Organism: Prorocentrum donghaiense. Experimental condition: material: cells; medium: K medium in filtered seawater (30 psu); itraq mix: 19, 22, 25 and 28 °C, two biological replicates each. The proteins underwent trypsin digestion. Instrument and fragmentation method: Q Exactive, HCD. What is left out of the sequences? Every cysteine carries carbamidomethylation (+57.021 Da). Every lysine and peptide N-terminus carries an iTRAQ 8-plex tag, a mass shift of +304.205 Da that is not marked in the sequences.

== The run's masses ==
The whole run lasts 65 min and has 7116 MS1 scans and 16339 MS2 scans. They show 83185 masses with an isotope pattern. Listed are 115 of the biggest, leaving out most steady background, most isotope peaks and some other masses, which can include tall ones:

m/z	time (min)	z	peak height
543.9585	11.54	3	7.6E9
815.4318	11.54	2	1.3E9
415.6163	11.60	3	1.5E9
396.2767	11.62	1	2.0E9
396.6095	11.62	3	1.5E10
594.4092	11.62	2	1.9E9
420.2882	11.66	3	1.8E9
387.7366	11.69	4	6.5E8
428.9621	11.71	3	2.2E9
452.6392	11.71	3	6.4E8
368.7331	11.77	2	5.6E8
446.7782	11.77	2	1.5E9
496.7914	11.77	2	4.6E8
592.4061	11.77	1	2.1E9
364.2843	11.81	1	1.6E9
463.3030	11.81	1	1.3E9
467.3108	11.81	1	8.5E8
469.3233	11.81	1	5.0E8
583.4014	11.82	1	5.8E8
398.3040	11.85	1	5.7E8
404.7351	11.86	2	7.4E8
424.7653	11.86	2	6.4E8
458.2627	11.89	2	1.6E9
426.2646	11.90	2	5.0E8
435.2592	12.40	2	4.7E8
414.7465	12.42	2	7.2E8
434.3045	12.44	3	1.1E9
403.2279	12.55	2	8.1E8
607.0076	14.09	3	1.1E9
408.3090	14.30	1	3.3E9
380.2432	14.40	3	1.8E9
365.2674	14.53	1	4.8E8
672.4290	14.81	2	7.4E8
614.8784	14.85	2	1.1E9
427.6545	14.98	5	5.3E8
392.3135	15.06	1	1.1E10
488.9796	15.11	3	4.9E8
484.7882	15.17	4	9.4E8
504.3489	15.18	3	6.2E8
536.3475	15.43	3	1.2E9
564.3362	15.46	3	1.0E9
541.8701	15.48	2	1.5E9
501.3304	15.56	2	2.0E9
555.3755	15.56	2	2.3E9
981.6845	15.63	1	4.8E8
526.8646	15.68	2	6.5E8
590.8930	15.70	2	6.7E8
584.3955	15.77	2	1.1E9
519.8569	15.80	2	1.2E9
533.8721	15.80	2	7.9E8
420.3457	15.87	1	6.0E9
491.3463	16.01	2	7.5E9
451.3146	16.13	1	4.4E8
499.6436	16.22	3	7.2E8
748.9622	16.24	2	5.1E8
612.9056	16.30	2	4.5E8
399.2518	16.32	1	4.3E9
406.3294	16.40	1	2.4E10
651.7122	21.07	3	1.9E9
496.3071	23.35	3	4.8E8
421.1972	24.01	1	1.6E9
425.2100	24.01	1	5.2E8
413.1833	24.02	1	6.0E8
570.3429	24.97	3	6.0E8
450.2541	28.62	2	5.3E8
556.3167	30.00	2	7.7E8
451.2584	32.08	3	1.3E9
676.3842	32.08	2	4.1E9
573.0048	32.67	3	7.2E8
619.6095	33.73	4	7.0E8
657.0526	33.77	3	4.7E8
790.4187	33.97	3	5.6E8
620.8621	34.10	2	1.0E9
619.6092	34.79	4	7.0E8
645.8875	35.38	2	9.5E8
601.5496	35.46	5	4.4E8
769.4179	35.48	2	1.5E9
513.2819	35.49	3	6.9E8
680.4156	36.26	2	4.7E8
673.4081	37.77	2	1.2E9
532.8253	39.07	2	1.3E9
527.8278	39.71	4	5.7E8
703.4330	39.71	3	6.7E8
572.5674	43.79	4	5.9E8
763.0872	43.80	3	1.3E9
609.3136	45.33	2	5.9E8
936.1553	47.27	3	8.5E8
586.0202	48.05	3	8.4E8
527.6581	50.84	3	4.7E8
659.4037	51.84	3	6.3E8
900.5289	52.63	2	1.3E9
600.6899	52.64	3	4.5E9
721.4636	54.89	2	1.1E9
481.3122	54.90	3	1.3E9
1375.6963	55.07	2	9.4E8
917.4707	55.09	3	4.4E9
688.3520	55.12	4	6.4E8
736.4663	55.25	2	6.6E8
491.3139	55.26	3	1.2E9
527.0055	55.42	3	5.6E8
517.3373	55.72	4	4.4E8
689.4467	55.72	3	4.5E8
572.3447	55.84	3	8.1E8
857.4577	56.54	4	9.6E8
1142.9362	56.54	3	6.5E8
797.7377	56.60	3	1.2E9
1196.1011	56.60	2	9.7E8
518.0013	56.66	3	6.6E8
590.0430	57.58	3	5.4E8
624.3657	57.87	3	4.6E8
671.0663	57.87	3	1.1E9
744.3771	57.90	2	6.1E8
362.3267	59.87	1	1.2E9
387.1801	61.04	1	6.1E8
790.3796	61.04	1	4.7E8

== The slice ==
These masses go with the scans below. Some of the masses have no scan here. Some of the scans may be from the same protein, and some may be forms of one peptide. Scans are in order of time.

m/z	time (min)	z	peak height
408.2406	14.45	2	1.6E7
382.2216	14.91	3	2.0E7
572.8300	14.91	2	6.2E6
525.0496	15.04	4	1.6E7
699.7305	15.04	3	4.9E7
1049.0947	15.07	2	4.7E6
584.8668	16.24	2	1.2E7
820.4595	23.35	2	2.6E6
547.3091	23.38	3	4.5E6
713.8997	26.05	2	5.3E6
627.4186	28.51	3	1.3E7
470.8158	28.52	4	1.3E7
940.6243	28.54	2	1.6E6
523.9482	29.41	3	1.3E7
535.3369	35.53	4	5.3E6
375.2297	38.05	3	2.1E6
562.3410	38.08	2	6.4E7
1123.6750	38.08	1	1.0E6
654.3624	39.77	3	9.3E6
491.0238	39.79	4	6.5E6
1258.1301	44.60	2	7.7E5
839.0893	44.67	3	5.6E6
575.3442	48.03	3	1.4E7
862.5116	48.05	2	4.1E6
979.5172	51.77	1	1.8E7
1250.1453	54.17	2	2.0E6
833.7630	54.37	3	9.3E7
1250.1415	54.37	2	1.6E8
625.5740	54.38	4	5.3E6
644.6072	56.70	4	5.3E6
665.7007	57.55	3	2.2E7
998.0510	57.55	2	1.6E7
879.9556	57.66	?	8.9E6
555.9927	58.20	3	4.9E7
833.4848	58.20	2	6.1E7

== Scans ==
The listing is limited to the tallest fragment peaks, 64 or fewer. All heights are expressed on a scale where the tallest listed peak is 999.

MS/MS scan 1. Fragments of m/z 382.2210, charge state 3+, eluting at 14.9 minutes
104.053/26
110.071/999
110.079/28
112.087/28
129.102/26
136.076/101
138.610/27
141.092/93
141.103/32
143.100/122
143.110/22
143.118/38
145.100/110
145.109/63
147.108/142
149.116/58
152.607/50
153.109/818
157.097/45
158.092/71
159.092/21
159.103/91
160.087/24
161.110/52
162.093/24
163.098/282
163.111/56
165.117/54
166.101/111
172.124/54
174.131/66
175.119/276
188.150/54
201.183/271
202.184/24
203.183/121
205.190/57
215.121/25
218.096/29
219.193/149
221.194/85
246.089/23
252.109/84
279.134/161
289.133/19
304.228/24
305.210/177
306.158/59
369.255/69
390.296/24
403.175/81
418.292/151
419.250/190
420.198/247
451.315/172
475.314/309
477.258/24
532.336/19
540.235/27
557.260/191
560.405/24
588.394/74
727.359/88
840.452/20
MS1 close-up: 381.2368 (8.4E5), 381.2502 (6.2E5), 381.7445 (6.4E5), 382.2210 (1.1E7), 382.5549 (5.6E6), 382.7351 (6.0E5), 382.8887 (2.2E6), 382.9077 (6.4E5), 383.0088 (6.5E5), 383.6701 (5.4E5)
Peak assignments: 175.119 = y1+ +R; 306.158 = y2+ +M; 420.198 = y3+ +N; 557.260 = y4+ +H; 279.134 = y4++; 727.359 = y6+ +GL; 418.292 = b1+ +L; 475.314 = b2+ +G; 588.394 = b3+ +L; 158.092 = y1-NH3+; 289.133 = y2-NH3+; 403.175 = y3-NH3+; 540.235 = y4-NH3+; 477.258 = b6-NH3++; 390.296 = a1+; 560.405 = a3+; 218.096 = internal NM-CO; 246.089 = internal NM; 104.053 = immonium M; 110.071 = immonium H; 112.087 = immonium R-NH3; 305.210 = whole tag
Candidate sequences:
1) LGLHNMR - confident, 99%
Protein: ADP-ribosylation factor 6 (PCOR1329_LOCUS21077, A0ABN9RL37, Prorocentrum cordatum)

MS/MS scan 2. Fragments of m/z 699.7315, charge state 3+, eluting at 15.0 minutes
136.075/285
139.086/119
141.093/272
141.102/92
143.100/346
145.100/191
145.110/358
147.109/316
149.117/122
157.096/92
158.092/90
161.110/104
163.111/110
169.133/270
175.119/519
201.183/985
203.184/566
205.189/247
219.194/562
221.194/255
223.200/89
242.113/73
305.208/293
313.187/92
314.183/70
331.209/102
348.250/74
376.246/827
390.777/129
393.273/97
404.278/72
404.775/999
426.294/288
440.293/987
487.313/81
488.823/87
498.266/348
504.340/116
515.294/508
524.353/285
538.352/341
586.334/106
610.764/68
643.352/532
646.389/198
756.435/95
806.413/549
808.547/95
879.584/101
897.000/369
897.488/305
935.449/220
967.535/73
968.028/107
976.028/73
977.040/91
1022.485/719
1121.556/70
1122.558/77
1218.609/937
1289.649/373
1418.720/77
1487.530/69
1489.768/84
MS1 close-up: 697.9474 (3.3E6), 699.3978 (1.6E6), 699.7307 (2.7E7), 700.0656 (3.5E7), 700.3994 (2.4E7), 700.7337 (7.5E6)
Peak assignments: 175.119 = y1+ +R; 331.209 = y3+ +GV; 515.294 = y5+ +PS; 586.334 = y6+ +A; 643.352 = y7+ +G; 806.413 = y8+ +Y; 935.449 = y9+ +E; 1022.485 = y10+ +S; 1121.556 = y11+ +V; 1218.609 = y12+ +P; 1289.649 = y13+ +A; 376.246 = b1+ +A; 808.547 = b2+ +K; 404.775 = b2++; 879.584 = b3+ +A; 440.293 = b3++; 488.823 = b4++ +P; 538.352 = b5++ +V; 646.389 = b7++ +SE; 756.435 = b9++ +YG; 158.092 = y1-NH3+; 314.183 = y3-NH3+; 498.266 = y5-NH3+; 348.250 = a1+; 157.096 = internal GV; 242.113 = internal PSG; 504.340 = internal KA; 136.075 = immonium Y; 1122.558 = y11+ isotope
Candidate sequences:
1) AKAPVSEYGAPSGVR - confident, 99%
Protein: ATP synthase subunit a, chloroplastic (PCOR1329_LOCUS80645, A0ABN9XX93, Prorocentrum cordatum)

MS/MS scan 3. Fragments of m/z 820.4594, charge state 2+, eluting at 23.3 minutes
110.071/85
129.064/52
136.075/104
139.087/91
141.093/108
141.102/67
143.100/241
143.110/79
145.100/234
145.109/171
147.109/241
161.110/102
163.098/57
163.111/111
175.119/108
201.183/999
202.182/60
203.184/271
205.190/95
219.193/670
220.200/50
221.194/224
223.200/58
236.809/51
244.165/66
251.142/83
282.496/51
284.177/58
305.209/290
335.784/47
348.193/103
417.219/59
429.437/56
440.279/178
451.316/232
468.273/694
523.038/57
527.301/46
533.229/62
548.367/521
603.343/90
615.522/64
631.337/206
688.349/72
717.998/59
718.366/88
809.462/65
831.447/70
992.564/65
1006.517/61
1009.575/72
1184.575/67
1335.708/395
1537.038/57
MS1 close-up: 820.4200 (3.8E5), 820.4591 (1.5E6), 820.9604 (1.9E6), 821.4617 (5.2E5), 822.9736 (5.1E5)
Peak assignments: 451.316 = y1+ +K; 548.367 = y2+ +P; 809.462 = y5+ +SSS; 1009.575 = y7+ +SI; 468.273 = b1+ +Y; 631.337 = b2+ +Y; 718.366 = b3+ +S; 831.447 = b4+ +I; 440.279 = a1+; 603.343 = a2+; 136.075 = immonium Y; 305.209 = whole tag
Candidate sequences:
1) YYSISSSPK - confident, 99%
Protein: NADPH--hemoprotein reductase (PCOR1329_LOCUS17080, A0ABN9R2L2, Prorocentrum cordatum)

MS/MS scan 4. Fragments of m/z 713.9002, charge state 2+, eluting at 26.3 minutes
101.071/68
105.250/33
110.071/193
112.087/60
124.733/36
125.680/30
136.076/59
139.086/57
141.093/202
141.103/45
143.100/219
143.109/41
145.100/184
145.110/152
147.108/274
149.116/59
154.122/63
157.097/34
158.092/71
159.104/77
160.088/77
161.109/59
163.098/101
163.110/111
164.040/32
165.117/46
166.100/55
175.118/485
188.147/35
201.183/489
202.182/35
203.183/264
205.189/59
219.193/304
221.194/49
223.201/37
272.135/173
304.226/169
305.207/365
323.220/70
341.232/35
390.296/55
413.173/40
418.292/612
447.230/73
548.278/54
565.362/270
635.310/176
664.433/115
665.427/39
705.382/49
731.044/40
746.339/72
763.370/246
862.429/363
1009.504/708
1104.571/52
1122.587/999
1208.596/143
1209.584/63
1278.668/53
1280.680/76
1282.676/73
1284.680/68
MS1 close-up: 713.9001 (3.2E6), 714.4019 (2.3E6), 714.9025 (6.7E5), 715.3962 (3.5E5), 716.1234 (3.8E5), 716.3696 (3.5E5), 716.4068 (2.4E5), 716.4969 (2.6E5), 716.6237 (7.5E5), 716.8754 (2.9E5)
Peak assignments: 175.118 = y1+ +R; 447.230 = y4+ +SAN; 548.278 = y5+ +T; 635.310 = y6+ +S; 763.370 = y7+ +Q; 862.429 = y8+ +V; 1009.504 = y9+ +F; 418.292 = b1+ +L; 565.362 = b2+ +F; 664.433 = b3+ +V; 158.092 = y1-NH3+; 272.135 = y2-NH3+; 746.339 = y7-NH3+; 390.296 = a1+; 705.382 = p-NH3++; 101.071 = immonium Q; 112.087 = immonium R-NH3
Candidate sequences:
1) LFVQSTSANR - confident, 99%
Protein: BRCT domain-containing protein (PCOR1329_LOCUS80029, A0ABN9XY84, Prorocentrum cordatum)

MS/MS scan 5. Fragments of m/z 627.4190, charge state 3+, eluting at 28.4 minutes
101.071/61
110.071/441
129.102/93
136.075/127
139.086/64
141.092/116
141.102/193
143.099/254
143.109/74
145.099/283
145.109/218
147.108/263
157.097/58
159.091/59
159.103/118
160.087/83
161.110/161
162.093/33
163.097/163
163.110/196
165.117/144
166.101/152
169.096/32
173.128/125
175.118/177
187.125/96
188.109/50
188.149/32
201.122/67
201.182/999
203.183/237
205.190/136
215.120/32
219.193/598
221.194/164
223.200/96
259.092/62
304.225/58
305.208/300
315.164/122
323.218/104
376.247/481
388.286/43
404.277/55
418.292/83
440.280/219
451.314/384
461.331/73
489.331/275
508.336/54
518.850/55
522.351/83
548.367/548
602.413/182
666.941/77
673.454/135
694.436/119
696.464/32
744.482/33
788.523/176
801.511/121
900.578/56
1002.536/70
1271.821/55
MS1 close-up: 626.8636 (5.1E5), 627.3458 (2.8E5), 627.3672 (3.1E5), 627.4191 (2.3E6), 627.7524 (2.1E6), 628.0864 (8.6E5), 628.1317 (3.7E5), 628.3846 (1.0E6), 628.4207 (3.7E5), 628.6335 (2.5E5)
Peak assignments: 451.314 = y1+ +K; 548.367 = y2+ +P; 696.464 = y8++; 376.247 = b1+ +A; 489.331 = b2+ +L; 602.413 = b3+ +L; 673.454 = b4+ +A; 744.482 = b5+ +A; 801.511 = b6+ +G; 900.578 = b7+ +V; 666.941 = b8++ +K; 461.331 = a2+; 305.208 = whole tag
Candidate sequences:
1) ALLAAGVKPK - confident, 99%
Protein: Nucleoside-diphosphate kinase (PCOR1329_LOCUS18876, A0ABN9RCM9, Prorocentrum cordatum)

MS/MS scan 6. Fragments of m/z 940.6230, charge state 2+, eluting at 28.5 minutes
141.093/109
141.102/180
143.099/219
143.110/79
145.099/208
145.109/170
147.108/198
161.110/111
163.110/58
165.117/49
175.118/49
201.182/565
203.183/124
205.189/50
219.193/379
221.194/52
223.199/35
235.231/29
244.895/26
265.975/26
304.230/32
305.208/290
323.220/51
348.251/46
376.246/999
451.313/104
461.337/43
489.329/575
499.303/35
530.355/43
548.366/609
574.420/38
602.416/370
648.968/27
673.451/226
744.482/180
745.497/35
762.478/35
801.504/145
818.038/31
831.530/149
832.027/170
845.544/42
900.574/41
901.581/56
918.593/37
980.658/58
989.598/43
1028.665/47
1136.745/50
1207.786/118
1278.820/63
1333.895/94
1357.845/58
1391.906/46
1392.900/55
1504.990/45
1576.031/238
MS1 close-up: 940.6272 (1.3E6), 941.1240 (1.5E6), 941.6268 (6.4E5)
Same neutral mass as scan 5, in a different charge state and at about the same time. The peaks in common include that scan's b2+, b3+, b4+, b5+, b6+, b7+, y1+ and y2+.
Peak assignments: 451.313 = y1+ +K; 548.366 = y2+ +P; 980.658 = y3+ +K; 1136.745 = y5+ +GV; 1207.786 = y6+ +A; 1278.820 = y7+ +A; 1391.906 = y8+ +L; 1504.990 = y9+ +L; 376.246 = b1+ +A; 489.329 = b2+ +L; 602.416 = b3+ +L; 673.451 = b4+ +A; 744.482 = b5+ +A; 801.504 = b6+ +G; 900.574 = b7+ +V; 530.355 = y2-H2O+; 348.251 = a1+; 461.337 = a2+; 574.420 = a3+; 305.208 = whole tag; 1392.900 = y8+ isotope
Candidate sequences:
1) ALLAAGVKPK - confident, 99%
Protein: Nucleoside-diphosphate kinase (PCOR1329_LOCUS18876, A0ABN9RCM9, Prorocentrum cordatum)

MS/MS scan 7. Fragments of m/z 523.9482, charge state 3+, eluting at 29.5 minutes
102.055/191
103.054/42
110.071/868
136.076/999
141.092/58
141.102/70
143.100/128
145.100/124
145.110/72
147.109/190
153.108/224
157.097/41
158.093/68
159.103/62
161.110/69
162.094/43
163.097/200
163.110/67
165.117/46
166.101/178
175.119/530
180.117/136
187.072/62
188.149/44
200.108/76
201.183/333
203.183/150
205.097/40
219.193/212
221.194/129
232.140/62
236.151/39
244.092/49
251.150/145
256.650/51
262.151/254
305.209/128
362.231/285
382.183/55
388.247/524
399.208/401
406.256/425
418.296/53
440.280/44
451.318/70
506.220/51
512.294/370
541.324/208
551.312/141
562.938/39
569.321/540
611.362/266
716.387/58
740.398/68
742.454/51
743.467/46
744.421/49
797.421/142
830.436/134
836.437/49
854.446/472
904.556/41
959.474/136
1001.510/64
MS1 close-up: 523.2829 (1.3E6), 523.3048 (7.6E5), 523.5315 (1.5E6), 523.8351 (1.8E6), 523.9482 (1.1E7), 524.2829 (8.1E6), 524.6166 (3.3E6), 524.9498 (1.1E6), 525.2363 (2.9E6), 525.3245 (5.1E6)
Peak assignments: -
Candidate sequences: no peptide assigned

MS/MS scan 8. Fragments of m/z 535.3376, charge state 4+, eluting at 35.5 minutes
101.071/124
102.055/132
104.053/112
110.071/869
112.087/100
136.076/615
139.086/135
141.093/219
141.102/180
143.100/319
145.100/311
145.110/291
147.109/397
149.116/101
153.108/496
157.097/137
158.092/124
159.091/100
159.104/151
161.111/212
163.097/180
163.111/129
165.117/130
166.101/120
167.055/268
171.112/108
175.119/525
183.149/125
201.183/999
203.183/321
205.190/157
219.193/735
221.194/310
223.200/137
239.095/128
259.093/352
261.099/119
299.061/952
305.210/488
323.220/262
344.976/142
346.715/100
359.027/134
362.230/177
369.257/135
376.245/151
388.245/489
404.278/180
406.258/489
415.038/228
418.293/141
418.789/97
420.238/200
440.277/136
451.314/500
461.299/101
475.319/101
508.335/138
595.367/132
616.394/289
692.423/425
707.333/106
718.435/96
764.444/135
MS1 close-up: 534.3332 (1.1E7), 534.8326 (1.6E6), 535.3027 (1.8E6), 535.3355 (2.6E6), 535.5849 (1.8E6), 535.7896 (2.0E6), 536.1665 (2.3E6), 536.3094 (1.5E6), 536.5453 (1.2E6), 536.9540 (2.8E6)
Peak assignments: 451.314 = y1+ +K; 508.335 = y2+ +G; 595.367 = y3+ +S; 692.423 = y4+ +P; 346.715 = y4++; 406.258 = b1+ +T; 616.394 = b3+ +PI; 475.319 = a2+; 305.210 = whole tag
Candidate sequences:
1) TPILGDLKPSGK - probable, 90%
Protein: dihydroxy-acid dehydratase (PCOR1329_LOCUS78487, A0ABN9XSH3, Prorocentrum cordatum)

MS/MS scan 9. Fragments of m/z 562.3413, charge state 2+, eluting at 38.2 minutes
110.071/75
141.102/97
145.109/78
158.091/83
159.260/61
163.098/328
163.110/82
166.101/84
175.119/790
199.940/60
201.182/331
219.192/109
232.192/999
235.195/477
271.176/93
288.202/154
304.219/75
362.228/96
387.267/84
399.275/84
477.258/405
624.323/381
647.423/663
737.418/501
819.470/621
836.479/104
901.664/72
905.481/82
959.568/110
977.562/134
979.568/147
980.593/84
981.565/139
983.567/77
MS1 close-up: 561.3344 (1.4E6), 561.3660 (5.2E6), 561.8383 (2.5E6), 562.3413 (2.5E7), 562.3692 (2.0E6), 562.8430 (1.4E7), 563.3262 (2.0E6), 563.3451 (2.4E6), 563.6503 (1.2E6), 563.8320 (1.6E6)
Peak assignments: 175.119 = y1+ +R; 288.202 = y2+ +I; 387.267 = y3+ +V; 647.423 = y5+ +FI; 362.228 = b1+ +G; 477.258 = b2+ +D; 624.323 = b3+ +F; 737.418 = b4+ +I; 836.479 = b5+ +V; 158.091 = y1-NH3+; 271.176 = y2-NH3+
Candidate sequences:
1) GDFIVIR - probable, 90%
Protein: dihydroxy-acid dehydratase (PCOR1329_LOCUS78487, A0ABN9XSH3, Prorocentrum cordatum)

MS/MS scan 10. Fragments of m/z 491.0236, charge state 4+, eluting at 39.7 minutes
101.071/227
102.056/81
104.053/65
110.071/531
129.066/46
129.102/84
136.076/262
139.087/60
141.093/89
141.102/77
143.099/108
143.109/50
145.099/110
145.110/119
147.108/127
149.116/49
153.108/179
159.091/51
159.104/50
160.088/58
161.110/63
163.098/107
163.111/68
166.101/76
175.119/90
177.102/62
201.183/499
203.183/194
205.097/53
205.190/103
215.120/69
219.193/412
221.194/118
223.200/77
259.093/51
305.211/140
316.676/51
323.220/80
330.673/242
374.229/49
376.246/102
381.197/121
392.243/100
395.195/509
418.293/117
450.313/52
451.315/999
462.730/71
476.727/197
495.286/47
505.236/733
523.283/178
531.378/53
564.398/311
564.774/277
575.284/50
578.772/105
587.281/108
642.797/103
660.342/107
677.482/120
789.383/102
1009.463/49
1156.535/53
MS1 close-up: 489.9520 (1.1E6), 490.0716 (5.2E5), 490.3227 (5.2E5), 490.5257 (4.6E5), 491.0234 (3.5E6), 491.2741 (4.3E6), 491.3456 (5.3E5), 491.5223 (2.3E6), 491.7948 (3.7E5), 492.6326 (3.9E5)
Peak assignments: 451.315 = y1+ +K; 564.398 = y2+ +I; 677.482 = y3+ +I; 392.243 = b1+ +S; 523.283 = b2+ +M; 660.342 = b3+ +H; 330.673 = b3++; 789.383 = b4+ +E; 395.195 = b4++; 476.727 = b5++ +Y; 1009.463 = b6+ +G; 505.236 = b6++; 1156.535 = b7+ +F; 578.772 = b7++; 642.797 = b8++ +Q; 495.286 = a2+; 177.102 = internal GF-CO; 205.097 = internal GF; 101.071 = immonium Q; 102.056 = immonium E; 104.053 = immonium M; 110.071 = immonium H; 136.076 = immonium Y; 305.211 = whole tag
Candidate sequences:
1) SMHEYGFQIIK - confident, 99%
Protein: Band 7 domain-containing protein (PCOR1329_LOCUS466, A0ABN9P7D4, Prorocentrum cordatum)

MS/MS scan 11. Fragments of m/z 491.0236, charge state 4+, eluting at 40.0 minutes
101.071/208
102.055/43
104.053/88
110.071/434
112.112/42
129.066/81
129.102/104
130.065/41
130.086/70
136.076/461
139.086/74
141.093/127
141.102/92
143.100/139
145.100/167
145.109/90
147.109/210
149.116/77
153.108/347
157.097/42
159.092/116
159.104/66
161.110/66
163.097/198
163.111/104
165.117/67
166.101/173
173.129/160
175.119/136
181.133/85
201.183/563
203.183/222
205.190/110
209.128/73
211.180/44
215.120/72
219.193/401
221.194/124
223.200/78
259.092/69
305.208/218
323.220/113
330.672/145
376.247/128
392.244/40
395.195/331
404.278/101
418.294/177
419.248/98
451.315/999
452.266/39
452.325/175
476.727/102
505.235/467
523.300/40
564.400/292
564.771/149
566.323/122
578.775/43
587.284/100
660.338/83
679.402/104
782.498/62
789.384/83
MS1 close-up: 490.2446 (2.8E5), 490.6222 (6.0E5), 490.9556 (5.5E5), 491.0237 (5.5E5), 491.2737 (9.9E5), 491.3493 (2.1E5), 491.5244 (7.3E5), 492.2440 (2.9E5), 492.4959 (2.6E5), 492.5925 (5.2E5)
Same precursor as scan 10 and at about the same time. The peaks in common include that scan's b3++, b4+, b4++, b5++, b6++, b7++, y1+ and y2+.
Peak assignments: 451.315 = y1+ +K; 564.400 = y2+ +I; 392.244 = b1+ +S; 660.338 = b3+ +MH; 330.672 = b3++; 789.384 = b4+ +E; 395.195 = b4++; 476.727 = b5++ +Y; 505.235 = b6++ +G; 578.775 = b7++ +F; 101.071 = immonium Q; 102.055 = immonium E; 104.053 = immonium M; 110.071 = immonium H; 136.076 = immonium Y
Candidate sequences:
1) SMHEYGFQIIK - confident, 99%
Protein: Band 7 domain-containing protein (PCOR1329_LOCUS466, A0ABN9P7D4, Prorocentrum cordatum)

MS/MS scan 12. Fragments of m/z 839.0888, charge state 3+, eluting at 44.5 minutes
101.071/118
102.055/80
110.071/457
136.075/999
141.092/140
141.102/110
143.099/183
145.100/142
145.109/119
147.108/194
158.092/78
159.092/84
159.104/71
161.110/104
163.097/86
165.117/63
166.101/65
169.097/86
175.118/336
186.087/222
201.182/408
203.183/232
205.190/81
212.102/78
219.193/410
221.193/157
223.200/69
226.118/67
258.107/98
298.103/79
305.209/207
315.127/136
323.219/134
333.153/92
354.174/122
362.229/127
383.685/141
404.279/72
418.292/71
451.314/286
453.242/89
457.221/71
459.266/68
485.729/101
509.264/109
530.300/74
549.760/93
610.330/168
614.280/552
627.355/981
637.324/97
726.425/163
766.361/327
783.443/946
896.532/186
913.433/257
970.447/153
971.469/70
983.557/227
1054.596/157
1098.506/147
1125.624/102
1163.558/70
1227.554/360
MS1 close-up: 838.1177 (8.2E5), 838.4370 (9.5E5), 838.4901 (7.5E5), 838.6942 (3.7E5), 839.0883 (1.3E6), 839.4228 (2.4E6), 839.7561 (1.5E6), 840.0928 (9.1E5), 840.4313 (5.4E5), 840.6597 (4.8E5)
Peak assignments: 175.118 = y1+ +R; 459.266 = y4+ +GQV; 530.300 = y5+ +A; 627.355 = y6+ +P; 726.425 = y7+ +V; 783.443 = y8+ +G; 896.532 = y9+ +L; 983.557 = y10+ +S; 1054.596 = y11+ +A; 1125.624 = y12+ +A; 362.229 = b1+ +G; 509.264 = b2+ +M(+15.99); 637.324 = b3+ +Q; 766.361 = b4+ +E; 913.433 = b5+ +F; 970.447 = b6+ +G; 1098.506 = b7+ +Q; 1227.554 = b8+ +E; 158.092 = y1-NH3+; 610.330 = y6-NH3+; 1163.558 = b8-CH4SO+; 141.102 = internal PA-CO; 169.097 = internal PA; 186.087 = internal GQ; 226.118 = internal PAG; 258.107 = internal QE; 315.127 = internal GQE; 333.153 = internal FGQ; 354.174 = internal PAGQ; 453.242 = internal PAGQV; 101.071 = immonium Q; 102.055 = immonium E; 136.075 = immonium Y; 305.209 = whole tag
Candidate sequences:
1) GM(+15.99)QEFGQEYAASLGVPAGQVR - confident, 99%
Protein: PPM-type phosphatase domain-containing protein (PCOR1329_LOCUS5286, A0ABN9PRC8, Prorocentrum cordatum)

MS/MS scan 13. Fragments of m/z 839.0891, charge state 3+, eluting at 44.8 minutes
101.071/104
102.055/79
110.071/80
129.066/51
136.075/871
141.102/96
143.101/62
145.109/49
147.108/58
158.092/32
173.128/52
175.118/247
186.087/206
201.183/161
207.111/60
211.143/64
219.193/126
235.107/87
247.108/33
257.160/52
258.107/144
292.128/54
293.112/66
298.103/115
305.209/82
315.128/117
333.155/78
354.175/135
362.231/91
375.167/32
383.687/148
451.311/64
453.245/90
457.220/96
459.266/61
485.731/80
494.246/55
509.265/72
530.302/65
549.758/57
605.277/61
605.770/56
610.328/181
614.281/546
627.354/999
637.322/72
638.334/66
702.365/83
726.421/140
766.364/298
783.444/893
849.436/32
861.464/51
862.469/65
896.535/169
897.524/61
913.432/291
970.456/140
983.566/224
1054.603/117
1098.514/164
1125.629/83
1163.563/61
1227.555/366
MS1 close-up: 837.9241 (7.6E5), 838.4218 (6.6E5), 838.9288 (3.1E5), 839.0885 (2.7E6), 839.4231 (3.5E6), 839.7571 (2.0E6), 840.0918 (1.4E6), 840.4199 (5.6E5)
Same precursor as scan 12 and at about the same time. The peaks in common include that scan's y5+, y6+, y7+, y8+, y9+, y10+, y11+ and y12+.
Peak assignments: 175.118 = y1+ +R; 459.266 = y4+ +GQV; 530.302 = y5+ +A; 627.354 = y6+ +P; 726.421 = y7+ +V; 783.444 = y8+ +G; 896.535 = y9+ +L; 983.566 = y10+ +S; 1054.603 = y11+ +A; 1125.629 = y12+ +A; 362.231 = b1+ +G; 509.265 = b2+ +M(+15.99); 637.322 = b3+ +Q; 766.364 = b4+ +E; 913.432 = b5+ +F; 970.456 = b6+ +G; 1098.514 = b7+ +Q; 1227.555 = b8+ +E; 158.092 = y1-NH3+; 257.160 = y2-NH3+; 610.328 = y6-NH3+; 702.365 = b4-CH4SO+; 849.436 = b5-CH4SO+; 1163.563 = b8-CH4SO+; 129.066 = internal AG; 186.087 = internal GQ; 207.111 = internal YA-CO; 235.107 = internal YA; 258.107 = internal QE; 293.112 = internal EY; 315.128 = internal GQE; 333.155 = internal FGQ; 354.175 = internal PAGQ; 453.245 = internal PAGQV; 101.071 = immonium Q; 102.055 = immonium E; 136.075 = immonium Y; 305.209 = whole tag
Candidate sequences:
1) GM(+15.99)QEFGQEYAASLGVPAGQVR - confident, 99%
Protein: PPM-type phosphatase domain-containing protein (PCOR1329_LOCUS5286, A0ABN9PRC8, Prorocentrum cordatum)

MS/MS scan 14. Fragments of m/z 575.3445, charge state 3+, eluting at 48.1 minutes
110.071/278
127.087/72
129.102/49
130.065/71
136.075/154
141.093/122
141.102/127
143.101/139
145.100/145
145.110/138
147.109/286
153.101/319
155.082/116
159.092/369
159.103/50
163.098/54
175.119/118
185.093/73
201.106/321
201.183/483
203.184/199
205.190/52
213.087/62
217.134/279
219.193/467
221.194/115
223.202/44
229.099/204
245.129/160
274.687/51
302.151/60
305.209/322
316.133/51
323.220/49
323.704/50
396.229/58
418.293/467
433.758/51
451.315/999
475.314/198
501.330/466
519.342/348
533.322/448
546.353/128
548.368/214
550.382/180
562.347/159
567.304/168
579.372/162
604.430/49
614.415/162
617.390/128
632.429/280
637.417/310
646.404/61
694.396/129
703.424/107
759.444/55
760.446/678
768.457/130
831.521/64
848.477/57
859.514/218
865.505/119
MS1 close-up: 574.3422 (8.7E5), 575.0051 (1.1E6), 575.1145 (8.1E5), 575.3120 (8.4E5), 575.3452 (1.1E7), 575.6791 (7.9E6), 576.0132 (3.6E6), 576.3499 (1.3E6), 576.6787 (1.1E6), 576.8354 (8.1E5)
Peak assignments: 451.315 = y1+ +K; 579.372 = y2+ +Q; 694.396 = y3+ +D; 396.229 = y4++ +P; 848.477 = y5+ +G; 418.293 = b1+ +L; 519.342 = b2+ +T; 632.429 = b3+ +I; 562.347 = y2-NH3+; 501.330 = b2-H2O+; 614.415 = b3-H2O+; 604.430 = a3+; 302.151 = internal PFG; 305.209 = whole tag
Candidate sequences:
1) LTIPFGPDQK - confident, 99%
Protein: DEAD box protein 1 (PCOR1329_LOCUS5528, A0ABN9PWL7, Prorocentrum cordatum)

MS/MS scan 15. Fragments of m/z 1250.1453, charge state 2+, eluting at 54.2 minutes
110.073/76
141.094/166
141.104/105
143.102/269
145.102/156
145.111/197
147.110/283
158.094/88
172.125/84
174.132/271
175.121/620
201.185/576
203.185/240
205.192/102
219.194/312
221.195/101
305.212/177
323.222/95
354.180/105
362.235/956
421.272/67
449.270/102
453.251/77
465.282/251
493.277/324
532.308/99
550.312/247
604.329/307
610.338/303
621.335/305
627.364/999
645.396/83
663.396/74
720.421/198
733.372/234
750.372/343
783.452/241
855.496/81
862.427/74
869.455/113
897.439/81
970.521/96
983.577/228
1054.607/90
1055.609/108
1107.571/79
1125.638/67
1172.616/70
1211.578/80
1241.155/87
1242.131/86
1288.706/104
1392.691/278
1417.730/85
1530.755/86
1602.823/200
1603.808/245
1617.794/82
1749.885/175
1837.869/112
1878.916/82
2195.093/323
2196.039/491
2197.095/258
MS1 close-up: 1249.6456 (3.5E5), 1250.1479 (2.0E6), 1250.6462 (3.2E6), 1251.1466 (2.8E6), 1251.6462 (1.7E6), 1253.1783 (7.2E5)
Against scan 12, the neutral mass is about 15.97 Da lighter. The peaks in common include that scan's b1+, y1+, y6+, y8+, y10+, y11+ and y12+. Shifted by that mass: scan 12's b8+ to 1211.578.
Peak assignments: 175.121 = y1+ +R; 627.364 = y6+; 783.452 = y8+ +GV; 983.577 = y10+ +SL; 1054.607 = y11+ +A; 1125.638 = y12+ +A; 1288.706 = y13+ +Y; 1417.730 = y14+ +E; 1602.823 = y16+ +GQ; 1749.885 = y17+ +F; 1878.916 = y18+ +E; 362.235 = b1+ +G; 493.277 = b2+ +M; 621.335 = b3+ +Q; 750.372 = b4+ +E; 897.439 = b5+ +F; 1211.578 = b8+ +GQE; 158.094 = y1-NH3+; 610.338 = y6-NH3+; 465.282 = a2+; 869.455 = a5+; 354.180 = internal PAGQ; 305.212 = whole tag; 1055.609 = y11+ isotope
Candidate sequences:
1) GMQEFGQEYAASLGVPAGQVR - probable, 90%
Protein: PPM-type phosphatase domain-containing protein (PCOR1329_LOCUS5286, A0ABN9PRC8, Prorocentrum cordatum)

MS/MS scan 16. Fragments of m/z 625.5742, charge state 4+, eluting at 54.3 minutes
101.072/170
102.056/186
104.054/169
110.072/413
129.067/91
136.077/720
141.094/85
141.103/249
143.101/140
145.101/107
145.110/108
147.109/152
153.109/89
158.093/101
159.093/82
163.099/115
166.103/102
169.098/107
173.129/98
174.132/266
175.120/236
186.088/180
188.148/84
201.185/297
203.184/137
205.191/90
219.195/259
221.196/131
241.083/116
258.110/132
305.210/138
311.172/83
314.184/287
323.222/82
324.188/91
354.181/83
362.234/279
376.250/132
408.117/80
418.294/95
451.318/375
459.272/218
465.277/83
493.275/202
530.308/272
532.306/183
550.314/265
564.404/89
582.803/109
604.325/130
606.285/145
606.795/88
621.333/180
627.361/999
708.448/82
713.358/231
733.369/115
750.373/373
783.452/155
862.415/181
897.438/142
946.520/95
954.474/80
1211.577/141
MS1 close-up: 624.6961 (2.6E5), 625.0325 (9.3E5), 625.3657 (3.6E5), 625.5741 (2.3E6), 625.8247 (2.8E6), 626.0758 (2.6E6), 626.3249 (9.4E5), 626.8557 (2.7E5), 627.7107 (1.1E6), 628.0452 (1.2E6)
The same neutral mass as scan 15, at another charge and at about the same time. Shared peaks include that scan's b2+, b3+, b4+, b5+, b8+, y1+, y6+ and y8+.
Peak assignments: 175.120 = y1+ +R; 459.272 = y4+ +GQV; 530.308 = y5+ +A; 627.361 = y6+ +P; 314.184 = y6++; 783.452 = y8+ +GV; 362.234 = b1+ +G; 493.275 = b2+ +M; 621.333 = b3+ +Q; 750.373 = b4+ +E; 897.438 = b5+ +F; 954.474 = b6+ +G; 1211.577 = b8+ +QE; 158.093 = y1-NH3+; 465.277 = a2+; 129.067 = internal AG; 141.103 = internal PA-CO; 169.098 = internal PA; 186.088 = internal GQ; 258.110 = internal QE; 354.181 = internal PAGQ; 101.072 = immonium Q; 102.056 = immonium E; 104.054 = immonium M; 136.077 = immonium Y
Candidate sequences:
1) GMQEFGQEYAASLGVPAGQVR - probable, 90%
Protein: PPM-type phosphatase domain-containing protein (PCOR1329_LOCUS5286, A0ABN9PRC8, Prorocentrum cordatum)

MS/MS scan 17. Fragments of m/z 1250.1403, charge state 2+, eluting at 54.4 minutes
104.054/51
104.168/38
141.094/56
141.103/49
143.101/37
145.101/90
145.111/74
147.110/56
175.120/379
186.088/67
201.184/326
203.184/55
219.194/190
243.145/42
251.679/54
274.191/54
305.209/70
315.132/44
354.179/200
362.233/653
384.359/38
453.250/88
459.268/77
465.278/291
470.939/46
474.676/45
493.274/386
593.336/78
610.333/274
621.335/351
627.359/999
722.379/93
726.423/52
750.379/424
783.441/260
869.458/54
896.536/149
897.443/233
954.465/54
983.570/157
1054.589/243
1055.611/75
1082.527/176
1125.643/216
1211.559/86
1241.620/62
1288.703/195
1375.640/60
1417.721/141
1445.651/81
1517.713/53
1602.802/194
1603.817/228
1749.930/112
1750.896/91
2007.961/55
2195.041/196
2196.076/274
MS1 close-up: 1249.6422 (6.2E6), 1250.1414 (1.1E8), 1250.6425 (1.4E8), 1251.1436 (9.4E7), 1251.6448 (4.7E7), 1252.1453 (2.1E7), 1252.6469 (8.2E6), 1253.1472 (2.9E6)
The same neutral mass as scan 16, at another charge and at about the same time. Shared peaks include scan 16's b4+, b5+, b6+, b8+, y1+, y4+, y6+ and y8+.
Peak assignments: 175.120 = y1+ +R; 274.191 = y2+ +V; 459.268 = y4+ +GQ; 627.359 = y6+ +PA; 726.423 = y7+ +V; 783.441 = y8+ +G; 896.536 = y9+ +L; 983.570 = y10+ +S; 1054.589 = y11+ +A; 1125.643 = y12+ +A; 1288.703 = y13+ +Y; 1417.721 = y14+ +E; 1602.802 = y16+ +GQ; 362.233 = b1+ +G; 493.274 = b2+ +M; 621.335 = b3+ +Q; 750.379 = b4+ +E; 897.443 = b5+ +F; 954.465 = b6+ +G; 1082.527 = b7+ +Q; 1211.559 = b8+ +E; 1445.651 = b10+ +YA; 610.333 = y6-NH3+; 465.278 = a2+; 593.336 = a3+; 722.379 = a4+; 1241.620 = p-NH3++; 186.088 = internal GQ; 315.132 = internal GQE; 354.179 = internal PAGQ; 104.054 = immonium M; 1603.817 = y16+ isotope
Candidate sequences:
1) GMQEFGQEYAASLGVPAGQVR - probable, 90%
Protein: PPM-type phosphatase domain-containing protein (PCOR1329_LOCUS5286, A0ABN9PRC8, Prorocentrum cordatum)

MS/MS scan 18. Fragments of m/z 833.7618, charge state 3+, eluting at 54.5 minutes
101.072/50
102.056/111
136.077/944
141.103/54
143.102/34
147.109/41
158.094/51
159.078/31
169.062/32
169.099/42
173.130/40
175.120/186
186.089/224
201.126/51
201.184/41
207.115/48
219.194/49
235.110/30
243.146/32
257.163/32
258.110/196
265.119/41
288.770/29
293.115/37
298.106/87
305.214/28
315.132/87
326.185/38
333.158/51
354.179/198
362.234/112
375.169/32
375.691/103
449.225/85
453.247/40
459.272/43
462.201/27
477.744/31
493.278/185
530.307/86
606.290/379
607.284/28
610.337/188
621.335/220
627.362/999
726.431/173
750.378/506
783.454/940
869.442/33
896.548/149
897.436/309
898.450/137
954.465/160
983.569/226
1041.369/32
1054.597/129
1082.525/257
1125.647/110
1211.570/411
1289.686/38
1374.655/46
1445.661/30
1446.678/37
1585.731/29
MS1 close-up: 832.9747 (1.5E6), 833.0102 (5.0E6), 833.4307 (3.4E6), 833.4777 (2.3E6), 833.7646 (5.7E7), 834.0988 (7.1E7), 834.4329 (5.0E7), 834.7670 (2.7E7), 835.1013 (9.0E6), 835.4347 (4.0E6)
The same neutral mass as scan 17, in a different charge state and at about the same time. The peaks in common include that scan's y4+, y6+, y7+, y8+, y9+, y10+, y11+ and y12+.
Peak assignments: 175.120 = y1+ +R; 459.272 = y4+ +GQV; 530.307 = y5+ +A; 627.362 = y6+ +P; 726.431 = y7+ +V; 783.454 = y8+ +G; 896.548 = y9+ +L; 983.569 = y10+ +S; 1054.597 = y11+ +A; 1125.647 = y12+ +A; 362.234 = b1+ +G; 493.278 = b2+ +M; 621.335 = b3+ +Q; 750.378 = b4+ +E; 897.436 = b5+ +F; 954.465 = b6+ +G; 1082.525 = b7+ +Q; 1211.570 = b8+ +E; 1374.655 = b9+ +Y; 1445.661 = b10+ +A; 158.094 = y1-NH3+; 257.163 = y2-NH3+; 610.337 = y6-NH3+; 1585.731 = b12-H2O+; 141.103 = internal PA-CO; 159.078 = internal AS; 169.099 = internal PA; 173.130 = internal SL-CO; 186.089 = internal GQ; 201.126 = internal SL; 207.115 = internal YA-CO; 235.110 = internal YA; 258.110 = internal QE; 265.119 = internal EY-CO; 293.115 = internal EY; 315.132 = internal GQE; 333.158 = internal FGQ; 354.179 = internal PAGQ; 453.247 = internal PAGQV; 462.201 = internal QEFG; 101.072 = immonium Q; 102.056 = immonium E; 136.077 = immonium Y; 305.214 = whole tag
Candidate sequences:
1) GMQEFGQEYAASLGVPAGQVR - probable, 90%
Protein: PPM-type phosphatase domain-containing protein (PCOR1329_LOCUS5286, A0ABN9PRC8, Prorocentrum cordatum)

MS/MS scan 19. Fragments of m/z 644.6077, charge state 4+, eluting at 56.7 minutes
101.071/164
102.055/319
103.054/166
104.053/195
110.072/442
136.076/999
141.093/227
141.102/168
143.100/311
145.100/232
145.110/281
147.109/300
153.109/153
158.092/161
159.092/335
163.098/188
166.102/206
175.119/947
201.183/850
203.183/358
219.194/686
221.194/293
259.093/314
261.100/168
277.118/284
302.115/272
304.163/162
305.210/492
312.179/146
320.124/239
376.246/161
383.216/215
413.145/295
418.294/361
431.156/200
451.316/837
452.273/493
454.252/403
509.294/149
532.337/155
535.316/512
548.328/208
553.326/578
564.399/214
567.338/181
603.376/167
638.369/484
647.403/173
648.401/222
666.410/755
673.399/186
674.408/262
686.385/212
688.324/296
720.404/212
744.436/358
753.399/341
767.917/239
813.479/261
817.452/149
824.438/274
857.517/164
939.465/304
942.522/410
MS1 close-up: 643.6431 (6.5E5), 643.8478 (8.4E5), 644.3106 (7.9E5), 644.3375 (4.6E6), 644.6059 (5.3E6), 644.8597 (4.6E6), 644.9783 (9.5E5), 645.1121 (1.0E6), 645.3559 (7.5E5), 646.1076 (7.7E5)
Peak assignments: 175.119 = y1+ +R; 312.179 = y2+ +H; 383.216 = y3+ +A; 454.252 = y4+ +A; 567.338 = y5+ +L; 638.369 = y6+ +A; 753.399 = y7+ +D; 824.438 = y8+ +A; 939.465 = y9+ +D; 686.385 = y10++ +K; 767.917 = y11++ +Y; 817.452 = y12++ +V; 553.326 = b2+ +FT; 666.410 = b3+ +L; 813.479 = b4+ +F; 942.522 = b5+ +E; 158.092 = y1-NH3+; 535.316 = b2-H2O+; 648.401 = b3-H2O+; 277.118 = internal FE; 102.055 = immonium E; 110.072 = immonium H; 136.076 = immonium Y; 305.210 = whole tag
Candidate sequences:
1) FTLFEVYKDADALAAHR - confident, 99%
Protein: ABM domain-containing protein (PCOR1329_LOCUS5007, A0ABN9PQT2, Prorocentrum cordatum)

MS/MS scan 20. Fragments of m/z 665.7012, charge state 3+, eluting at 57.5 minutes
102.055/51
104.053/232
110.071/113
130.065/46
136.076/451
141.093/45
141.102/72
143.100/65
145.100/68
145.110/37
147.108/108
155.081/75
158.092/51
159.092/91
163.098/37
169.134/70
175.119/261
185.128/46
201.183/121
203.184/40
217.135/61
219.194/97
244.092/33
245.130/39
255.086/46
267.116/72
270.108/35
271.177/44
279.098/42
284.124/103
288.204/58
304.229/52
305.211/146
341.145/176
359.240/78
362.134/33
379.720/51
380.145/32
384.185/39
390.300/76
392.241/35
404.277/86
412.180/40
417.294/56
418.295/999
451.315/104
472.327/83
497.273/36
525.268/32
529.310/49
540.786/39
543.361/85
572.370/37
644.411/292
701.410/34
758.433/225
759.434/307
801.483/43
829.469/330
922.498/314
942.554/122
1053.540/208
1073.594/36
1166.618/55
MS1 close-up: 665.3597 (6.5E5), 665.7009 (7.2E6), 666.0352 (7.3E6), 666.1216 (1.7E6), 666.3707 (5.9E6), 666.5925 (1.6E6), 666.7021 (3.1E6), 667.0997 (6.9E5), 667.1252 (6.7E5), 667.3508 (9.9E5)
Peak assignments: 175.119 = y1+ +R; 288.204 = y2+ +L; 359.240 = y3+ +A; 472.327 = y4+ +L; 543.361 = y5+ +A; 644.411 = y6+ +T; 759.434 = y7+ +D; 922.498 = y8+ +Y; 1053.540 = y9+ +M; 1166.618 = y10+ +L; 418.295 = b1+ +L; 572.370 = b3+ +PG; 701.410 = b4+ +E; 758.433 = b5+ +G; 829.469 = b6+ +A; 942.554 = b7+ +L; 1073.594 = b8+ +M; 158.092 = y1-NH3+; 271.177 = y2-NH3+; 390.300 = a1+; 155.081 = internal PG; 185.128 = internal AL; 217.135 = internal LM-CO; 244.092 = internal GEG; 245.130 = internal LM; 279.098 = internal YD; 284.124 = internal PGE; 341.145 = internal PGEG; 362.134 = internal YDT-H2O; 380.145 = internal YDT; 412.180 = internal PGEGA; 525.268 = internal PGEGAL; 102.055 = immonium E; 104.053 = immonium M; 136.076 = immonium Y; 305.211 = whole tag
Candidate sequences:
1) LPGEGALMYDTALALR - confident, 99%
Protein: phosphoribosylformylglycinamidine synthase (PCOR1329_LOCUS81855, A0ABN9Y5B3, Prorocentrum cordatum)

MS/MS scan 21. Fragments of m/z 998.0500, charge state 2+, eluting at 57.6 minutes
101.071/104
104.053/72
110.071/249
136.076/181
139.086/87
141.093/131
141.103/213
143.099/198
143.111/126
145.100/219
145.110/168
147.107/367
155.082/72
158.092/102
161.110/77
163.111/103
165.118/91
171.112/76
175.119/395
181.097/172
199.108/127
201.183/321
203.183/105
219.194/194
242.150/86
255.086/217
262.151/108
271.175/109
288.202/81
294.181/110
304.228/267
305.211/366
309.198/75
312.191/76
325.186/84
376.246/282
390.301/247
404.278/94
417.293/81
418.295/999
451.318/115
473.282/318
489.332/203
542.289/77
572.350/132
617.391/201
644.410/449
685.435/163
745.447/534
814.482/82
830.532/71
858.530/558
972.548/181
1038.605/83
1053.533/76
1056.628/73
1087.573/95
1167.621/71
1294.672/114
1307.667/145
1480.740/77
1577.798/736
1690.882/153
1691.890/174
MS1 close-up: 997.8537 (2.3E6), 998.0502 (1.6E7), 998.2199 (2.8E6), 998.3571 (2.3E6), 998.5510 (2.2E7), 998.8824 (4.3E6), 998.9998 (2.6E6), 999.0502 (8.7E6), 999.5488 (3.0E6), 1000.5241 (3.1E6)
The same neutral mass as scan 20, in a different charge state and at about the same time. Recurring here: that scan's b1+, y1+, y2+, y6+ and y9+.
Peak assignments: 175.119 = y1+ +R; 288.202 = y2+ +L; 644.410 = y6+; 1053.533 = y9+ +MYD; 1294.672 = y12+ +GAL; 1480.740 = y14+ +GE; 1577.798 = y15+ +P; 418.295 = b1+ +L; 158.092 = y1-NH3+; 271.175 = y2-NH3+; 390.301 = a1+; 242.150 = internal GAL; 104.053 = immonium M; 136.076 = immonium Y; 305.211 = whole tag
Candidate sequences:
1) LPGEGALMYDTALALR - probable, 90%
Protein: phosphoribosylformylglycinamidine synthase (PCOR1329_LOCUS81855, A0ABN9Y5B3, Prorocentrum cordatum)

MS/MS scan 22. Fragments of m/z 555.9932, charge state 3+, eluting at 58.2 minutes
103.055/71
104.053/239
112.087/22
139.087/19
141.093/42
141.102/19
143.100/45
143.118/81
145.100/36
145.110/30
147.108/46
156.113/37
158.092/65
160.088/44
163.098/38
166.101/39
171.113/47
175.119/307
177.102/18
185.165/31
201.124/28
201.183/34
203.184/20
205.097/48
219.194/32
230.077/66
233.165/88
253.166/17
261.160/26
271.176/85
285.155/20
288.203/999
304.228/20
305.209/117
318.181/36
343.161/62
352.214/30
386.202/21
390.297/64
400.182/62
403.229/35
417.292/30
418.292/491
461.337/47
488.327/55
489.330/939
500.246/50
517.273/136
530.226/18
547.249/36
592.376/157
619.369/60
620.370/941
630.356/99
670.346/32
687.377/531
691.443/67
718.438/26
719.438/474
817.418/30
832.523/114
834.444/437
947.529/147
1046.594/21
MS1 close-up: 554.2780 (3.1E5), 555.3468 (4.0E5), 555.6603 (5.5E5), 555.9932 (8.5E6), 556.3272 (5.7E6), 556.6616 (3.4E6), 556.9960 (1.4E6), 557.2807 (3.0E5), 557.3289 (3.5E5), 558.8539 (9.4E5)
Peak assignments: 175.119 = y1+ +R; 288.203 = y2+ +I; 403.229 = y3+ +D; 517.273 = y4+ +N; 630.356 = y5+ +I; 687.377 = y6+ +G; 834.444 = y7+ +F; 947.529 = y8+ +L; 1046.594 = y9+ +V; 418.292 = b1+ +I; 489.330 = b2+ +A; 620.370 = b3+ +M; 719.438 = b4+ +V; 832.523 = b5+ +L; 158.092 = y1-NH3+; 271.176 = y2-NH3+; 386.202 = y3-NH3+; 500.246 = y4-NH3+; 670.346 = y6-NH3+; 817.418 = y7-NH3+; 390.297 = a1+; 461.337 = a2+; 592.376 = a3+; 691.443 = a4+; 143.118 = internal GI-CO; 171.113 = internal GI; 177.102 = internal FG-CO; 205.097 = internal FG; 230.077 = internal ND; 233.165 = internal LF-CO; 261.160 = internal LF; 285.155 = internal GIN; 318.181 = internal LFG; 343.161 = internal IND; 400.182 = internal GIND; 104.053 = immonium M; 112.087 = immonium R-NH3
Candidate sequences:
1) IAMVLFGINDIR - confident, 99%
Protein: FDX-ACB domain-containing protein (PCOR1329_LOCUS48550, A0ABN9ULJ9, Prorocentrum cordatum)

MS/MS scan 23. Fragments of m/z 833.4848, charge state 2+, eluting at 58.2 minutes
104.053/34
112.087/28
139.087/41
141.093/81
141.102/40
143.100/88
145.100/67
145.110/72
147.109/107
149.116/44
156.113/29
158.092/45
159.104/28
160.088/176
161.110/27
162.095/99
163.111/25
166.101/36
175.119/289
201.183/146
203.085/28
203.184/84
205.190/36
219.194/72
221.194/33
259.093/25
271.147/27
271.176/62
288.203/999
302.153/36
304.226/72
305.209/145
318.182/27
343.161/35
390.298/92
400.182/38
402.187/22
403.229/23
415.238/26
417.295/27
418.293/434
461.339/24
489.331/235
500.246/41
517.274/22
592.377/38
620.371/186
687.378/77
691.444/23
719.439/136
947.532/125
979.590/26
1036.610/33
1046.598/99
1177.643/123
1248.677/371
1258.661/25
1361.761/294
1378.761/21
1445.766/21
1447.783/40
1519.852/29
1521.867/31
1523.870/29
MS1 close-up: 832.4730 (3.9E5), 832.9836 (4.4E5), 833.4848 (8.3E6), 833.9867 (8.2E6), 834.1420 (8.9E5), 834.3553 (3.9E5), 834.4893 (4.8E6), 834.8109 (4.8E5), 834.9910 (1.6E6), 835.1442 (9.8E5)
The same neutral mass as scan 22, at another charge and at about the same time. Recurring here: scan 22's b4+, y1+, y2+, y3+, y4+, y6+, y8+ and y9+.
Peak assignments: 175.119 = y1+ +R; 288.203 = y2+ +I; 403.229 = y3+ +D; 517.274 = y4+ +N; 687.378 = y6+ +GI; 947.532 = y8+ +LF; 1046.598 = y9+ +V; 1177.643 = y10+ +M; 1248.677 = y11+ +A; 418.293 = b1+ +I; 489.331 = b2+ +A; 620.371 = b3+ +M; 719.439 = b4+ +V; 979.590 = b6+ +LF; 1036.610 = b7+ +G; 1378.761 = b10+ +IND; 158.092 = y1-NH3+; 271.176 = y2-NH3+; 500.246 = y4-NH3+; 1361.761 = b10-NH3+; 390.298 = a1+; 461.339 = a2+; 592.377 = a3+; 691.444 = a4+; 203.085 = internal AM; 302.153 = internal AMV; 318.182 = internal LFG; 343.161 = internal IND; 400.182 = internal GIND; 415.238 = internal AMVL; 104.053 = immonium M; 112.087 = immonium R-NH3
Candidate sequences:
1) IAMVLFGINDIR - confident, 99%
Protein: FDX-ACB domain-containing protein (PCOR1329_LOCUS48550, A0ABN9ULJ9, Prorocentrum cordatum)

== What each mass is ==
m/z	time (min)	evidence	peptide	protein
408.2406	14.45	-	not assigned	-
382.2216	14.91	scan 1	LGLHNMR	ADP-ribosylation factor 6 (A0ABN9RL37)
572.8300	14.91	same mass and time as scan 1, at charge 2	LGLHNMR	ADP-ribosylation factor 6 (A0ABN9RL37)
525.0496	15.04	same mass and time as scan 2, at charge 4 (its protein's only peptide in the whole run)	AKAPVSEYGAPSGVR	ATP synthase subunit a, chloroplastic (A0ABN9XX93) (rests on one peptide)
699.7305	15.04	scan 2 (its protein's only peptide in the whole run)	AKAPVSEYGAPSGVR	ATP synthase subunit a, chloroplastic (A0ABN9XX93) (rests on one peptide)
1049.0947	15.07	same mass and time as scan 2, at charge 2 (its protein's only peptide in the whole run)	AKAPVSEYGAPSGVR	ATP synthase subunit a, chloroplastic (A0ABN9XX93) (rests on one peptide)
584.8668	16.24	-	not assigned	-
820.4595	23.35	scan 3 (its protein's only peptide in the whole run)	YYSISSSPK	NADPH--hemoprotein reductase (A0ABN9R2L2) (rests on one peptide)
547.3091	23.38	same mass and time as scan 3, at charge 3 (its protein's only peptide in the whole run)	YYSISSSPK	NADPH--hemoprotein reductase (A0ABN9R2L2) (rests on one peptide)
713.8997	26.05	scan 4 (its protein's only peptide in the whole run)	LFVQSTSANR	BRCT domain-containing protein (A0ABN9XY84) (rests on one peptide)
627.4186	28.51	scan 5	ALLAAGVKPK	Nucleoside-diphosphate kinase (A0ABN9RCM9)
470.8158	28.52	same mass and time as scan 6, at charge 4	ALLAAGVKPK	Nucleoside-diphosphate kinase (A0ABN9RCM9)
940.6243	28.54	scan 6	ALLAAGVKPK	Nucleoside-diphosphate kinase (A0ABN9RCM9)
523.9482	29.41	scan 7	not assigned	-
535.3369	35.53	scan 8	TPILGDLKPSGK	dihydroxy-acid dehydratase (A0ABN9XSH3)
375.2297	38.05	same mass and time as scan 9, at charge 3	GDFIVIR	dihydroxy-acid dehydratase (A0ABN9XSH3)
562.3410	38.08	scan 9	GDFIVIR	dihydroxy-acid dehydratase (A0ABN9XSH3)
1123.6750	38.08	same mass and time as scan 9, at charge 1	GDFIVIR	dihydroxy-acid dehydratase (A0ABN9XSH3)
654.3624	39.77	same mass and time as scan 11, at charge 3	SMHEYGFQIIK	Band 7 domain-containing protein (A0ABN9P7D4)
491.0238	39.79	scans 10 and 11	SMHEYGFQIIK	Band 7 domain-containing protein (A0ABN9P7D4)
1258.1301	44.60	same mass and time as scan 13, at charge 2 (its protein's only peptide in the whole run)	GM(+15.99)QEFGQEYAASLGVPAGQVR	PPM-type phosphatase domain-containing protein (A0ABN9PRC8) (rests on one peptide)
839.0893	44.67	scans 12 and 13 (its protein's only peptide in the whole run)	GM(+15.99)QEFGQEYAASLGVPAGQVR	PPM-type phosphatase domain-containing protein (A0ABN9PRC8) (rests on one peptide)
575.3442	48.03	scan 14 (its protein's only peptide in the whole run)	LTIPFGPDQK	DEAD box protein 1 (A0ABN9PWL7) (rests on one peptide)
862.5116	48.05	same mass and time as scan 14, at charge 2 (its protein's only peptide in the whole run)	LTIPFGPDQK	DEAD box protein 1 (A0ABN9PWL7) (rests on one peptide)
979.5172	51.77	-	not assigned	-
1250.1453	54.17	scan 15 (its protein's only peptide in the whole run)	GMQEFGQEYAASLGVPAGQVR	PPM-type phosphatase domain-containing protein (A0ABN9PRC8) (rests on one peptide)
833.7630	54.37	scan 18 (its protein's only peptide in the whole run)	GMQEFGQEYAASLGVPAGQVR	PPM-type phosphatase domain-containing protein (A0ABN9PRC8) (rests on one peptide)
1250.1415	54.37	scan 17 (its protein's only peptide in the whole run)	GMQEFGQEYAASLGVPAGQVR	PPM-type phosphatase domain-containing protein (A0ABN9PRC8) (rests on one peptide)
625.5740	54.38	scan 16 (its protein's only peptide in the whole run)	GMQEFGQEYAASLGVPAGQVR	PPM-type phosphatase domain-containing protein (A0ABN9PRC8) (rests on one peptide)
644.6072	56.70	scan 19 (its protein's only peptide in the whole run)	FTLFEVYKDADALAAHR	ABM domain-containing protein (A0ABN9PQT2) (rests on one peptide)
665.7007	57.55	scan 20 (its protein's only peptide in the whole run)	LPGEGALMYDTALALR	phosphoribosylformylglycinamidine synthase (A0ABN9Y5B3) (rests on one peptide)
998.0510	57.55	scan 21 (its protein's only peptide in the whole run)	LPGEGALMYDTALALR	phosphoribosylformylglycinamidine synthase (A0ABN9Y5B3) (rests on one peptide)
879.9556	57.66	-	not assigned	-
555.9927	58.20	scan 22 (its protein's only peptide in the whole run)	IAMVLFGINDIR	FDX-ACB domain-containing protein (A0ABN9ULJ9) (rests on one peptide)
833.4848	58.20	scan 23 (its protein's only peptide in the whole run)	IAMVLFGINDIR	FDX-ACB domain-containing protein (A0ABN9ULJ9) (rests on one peptide)

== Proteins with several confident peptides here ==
- Scans 8 and 9: 2 peptides of dihydroxy-acid dehydratase (PCOR1329_LOCUS78487, A0ABN9XSH3, Prorocentrum cordatum). These scans cover residues 318-329 and 446-452 of its 581 residues.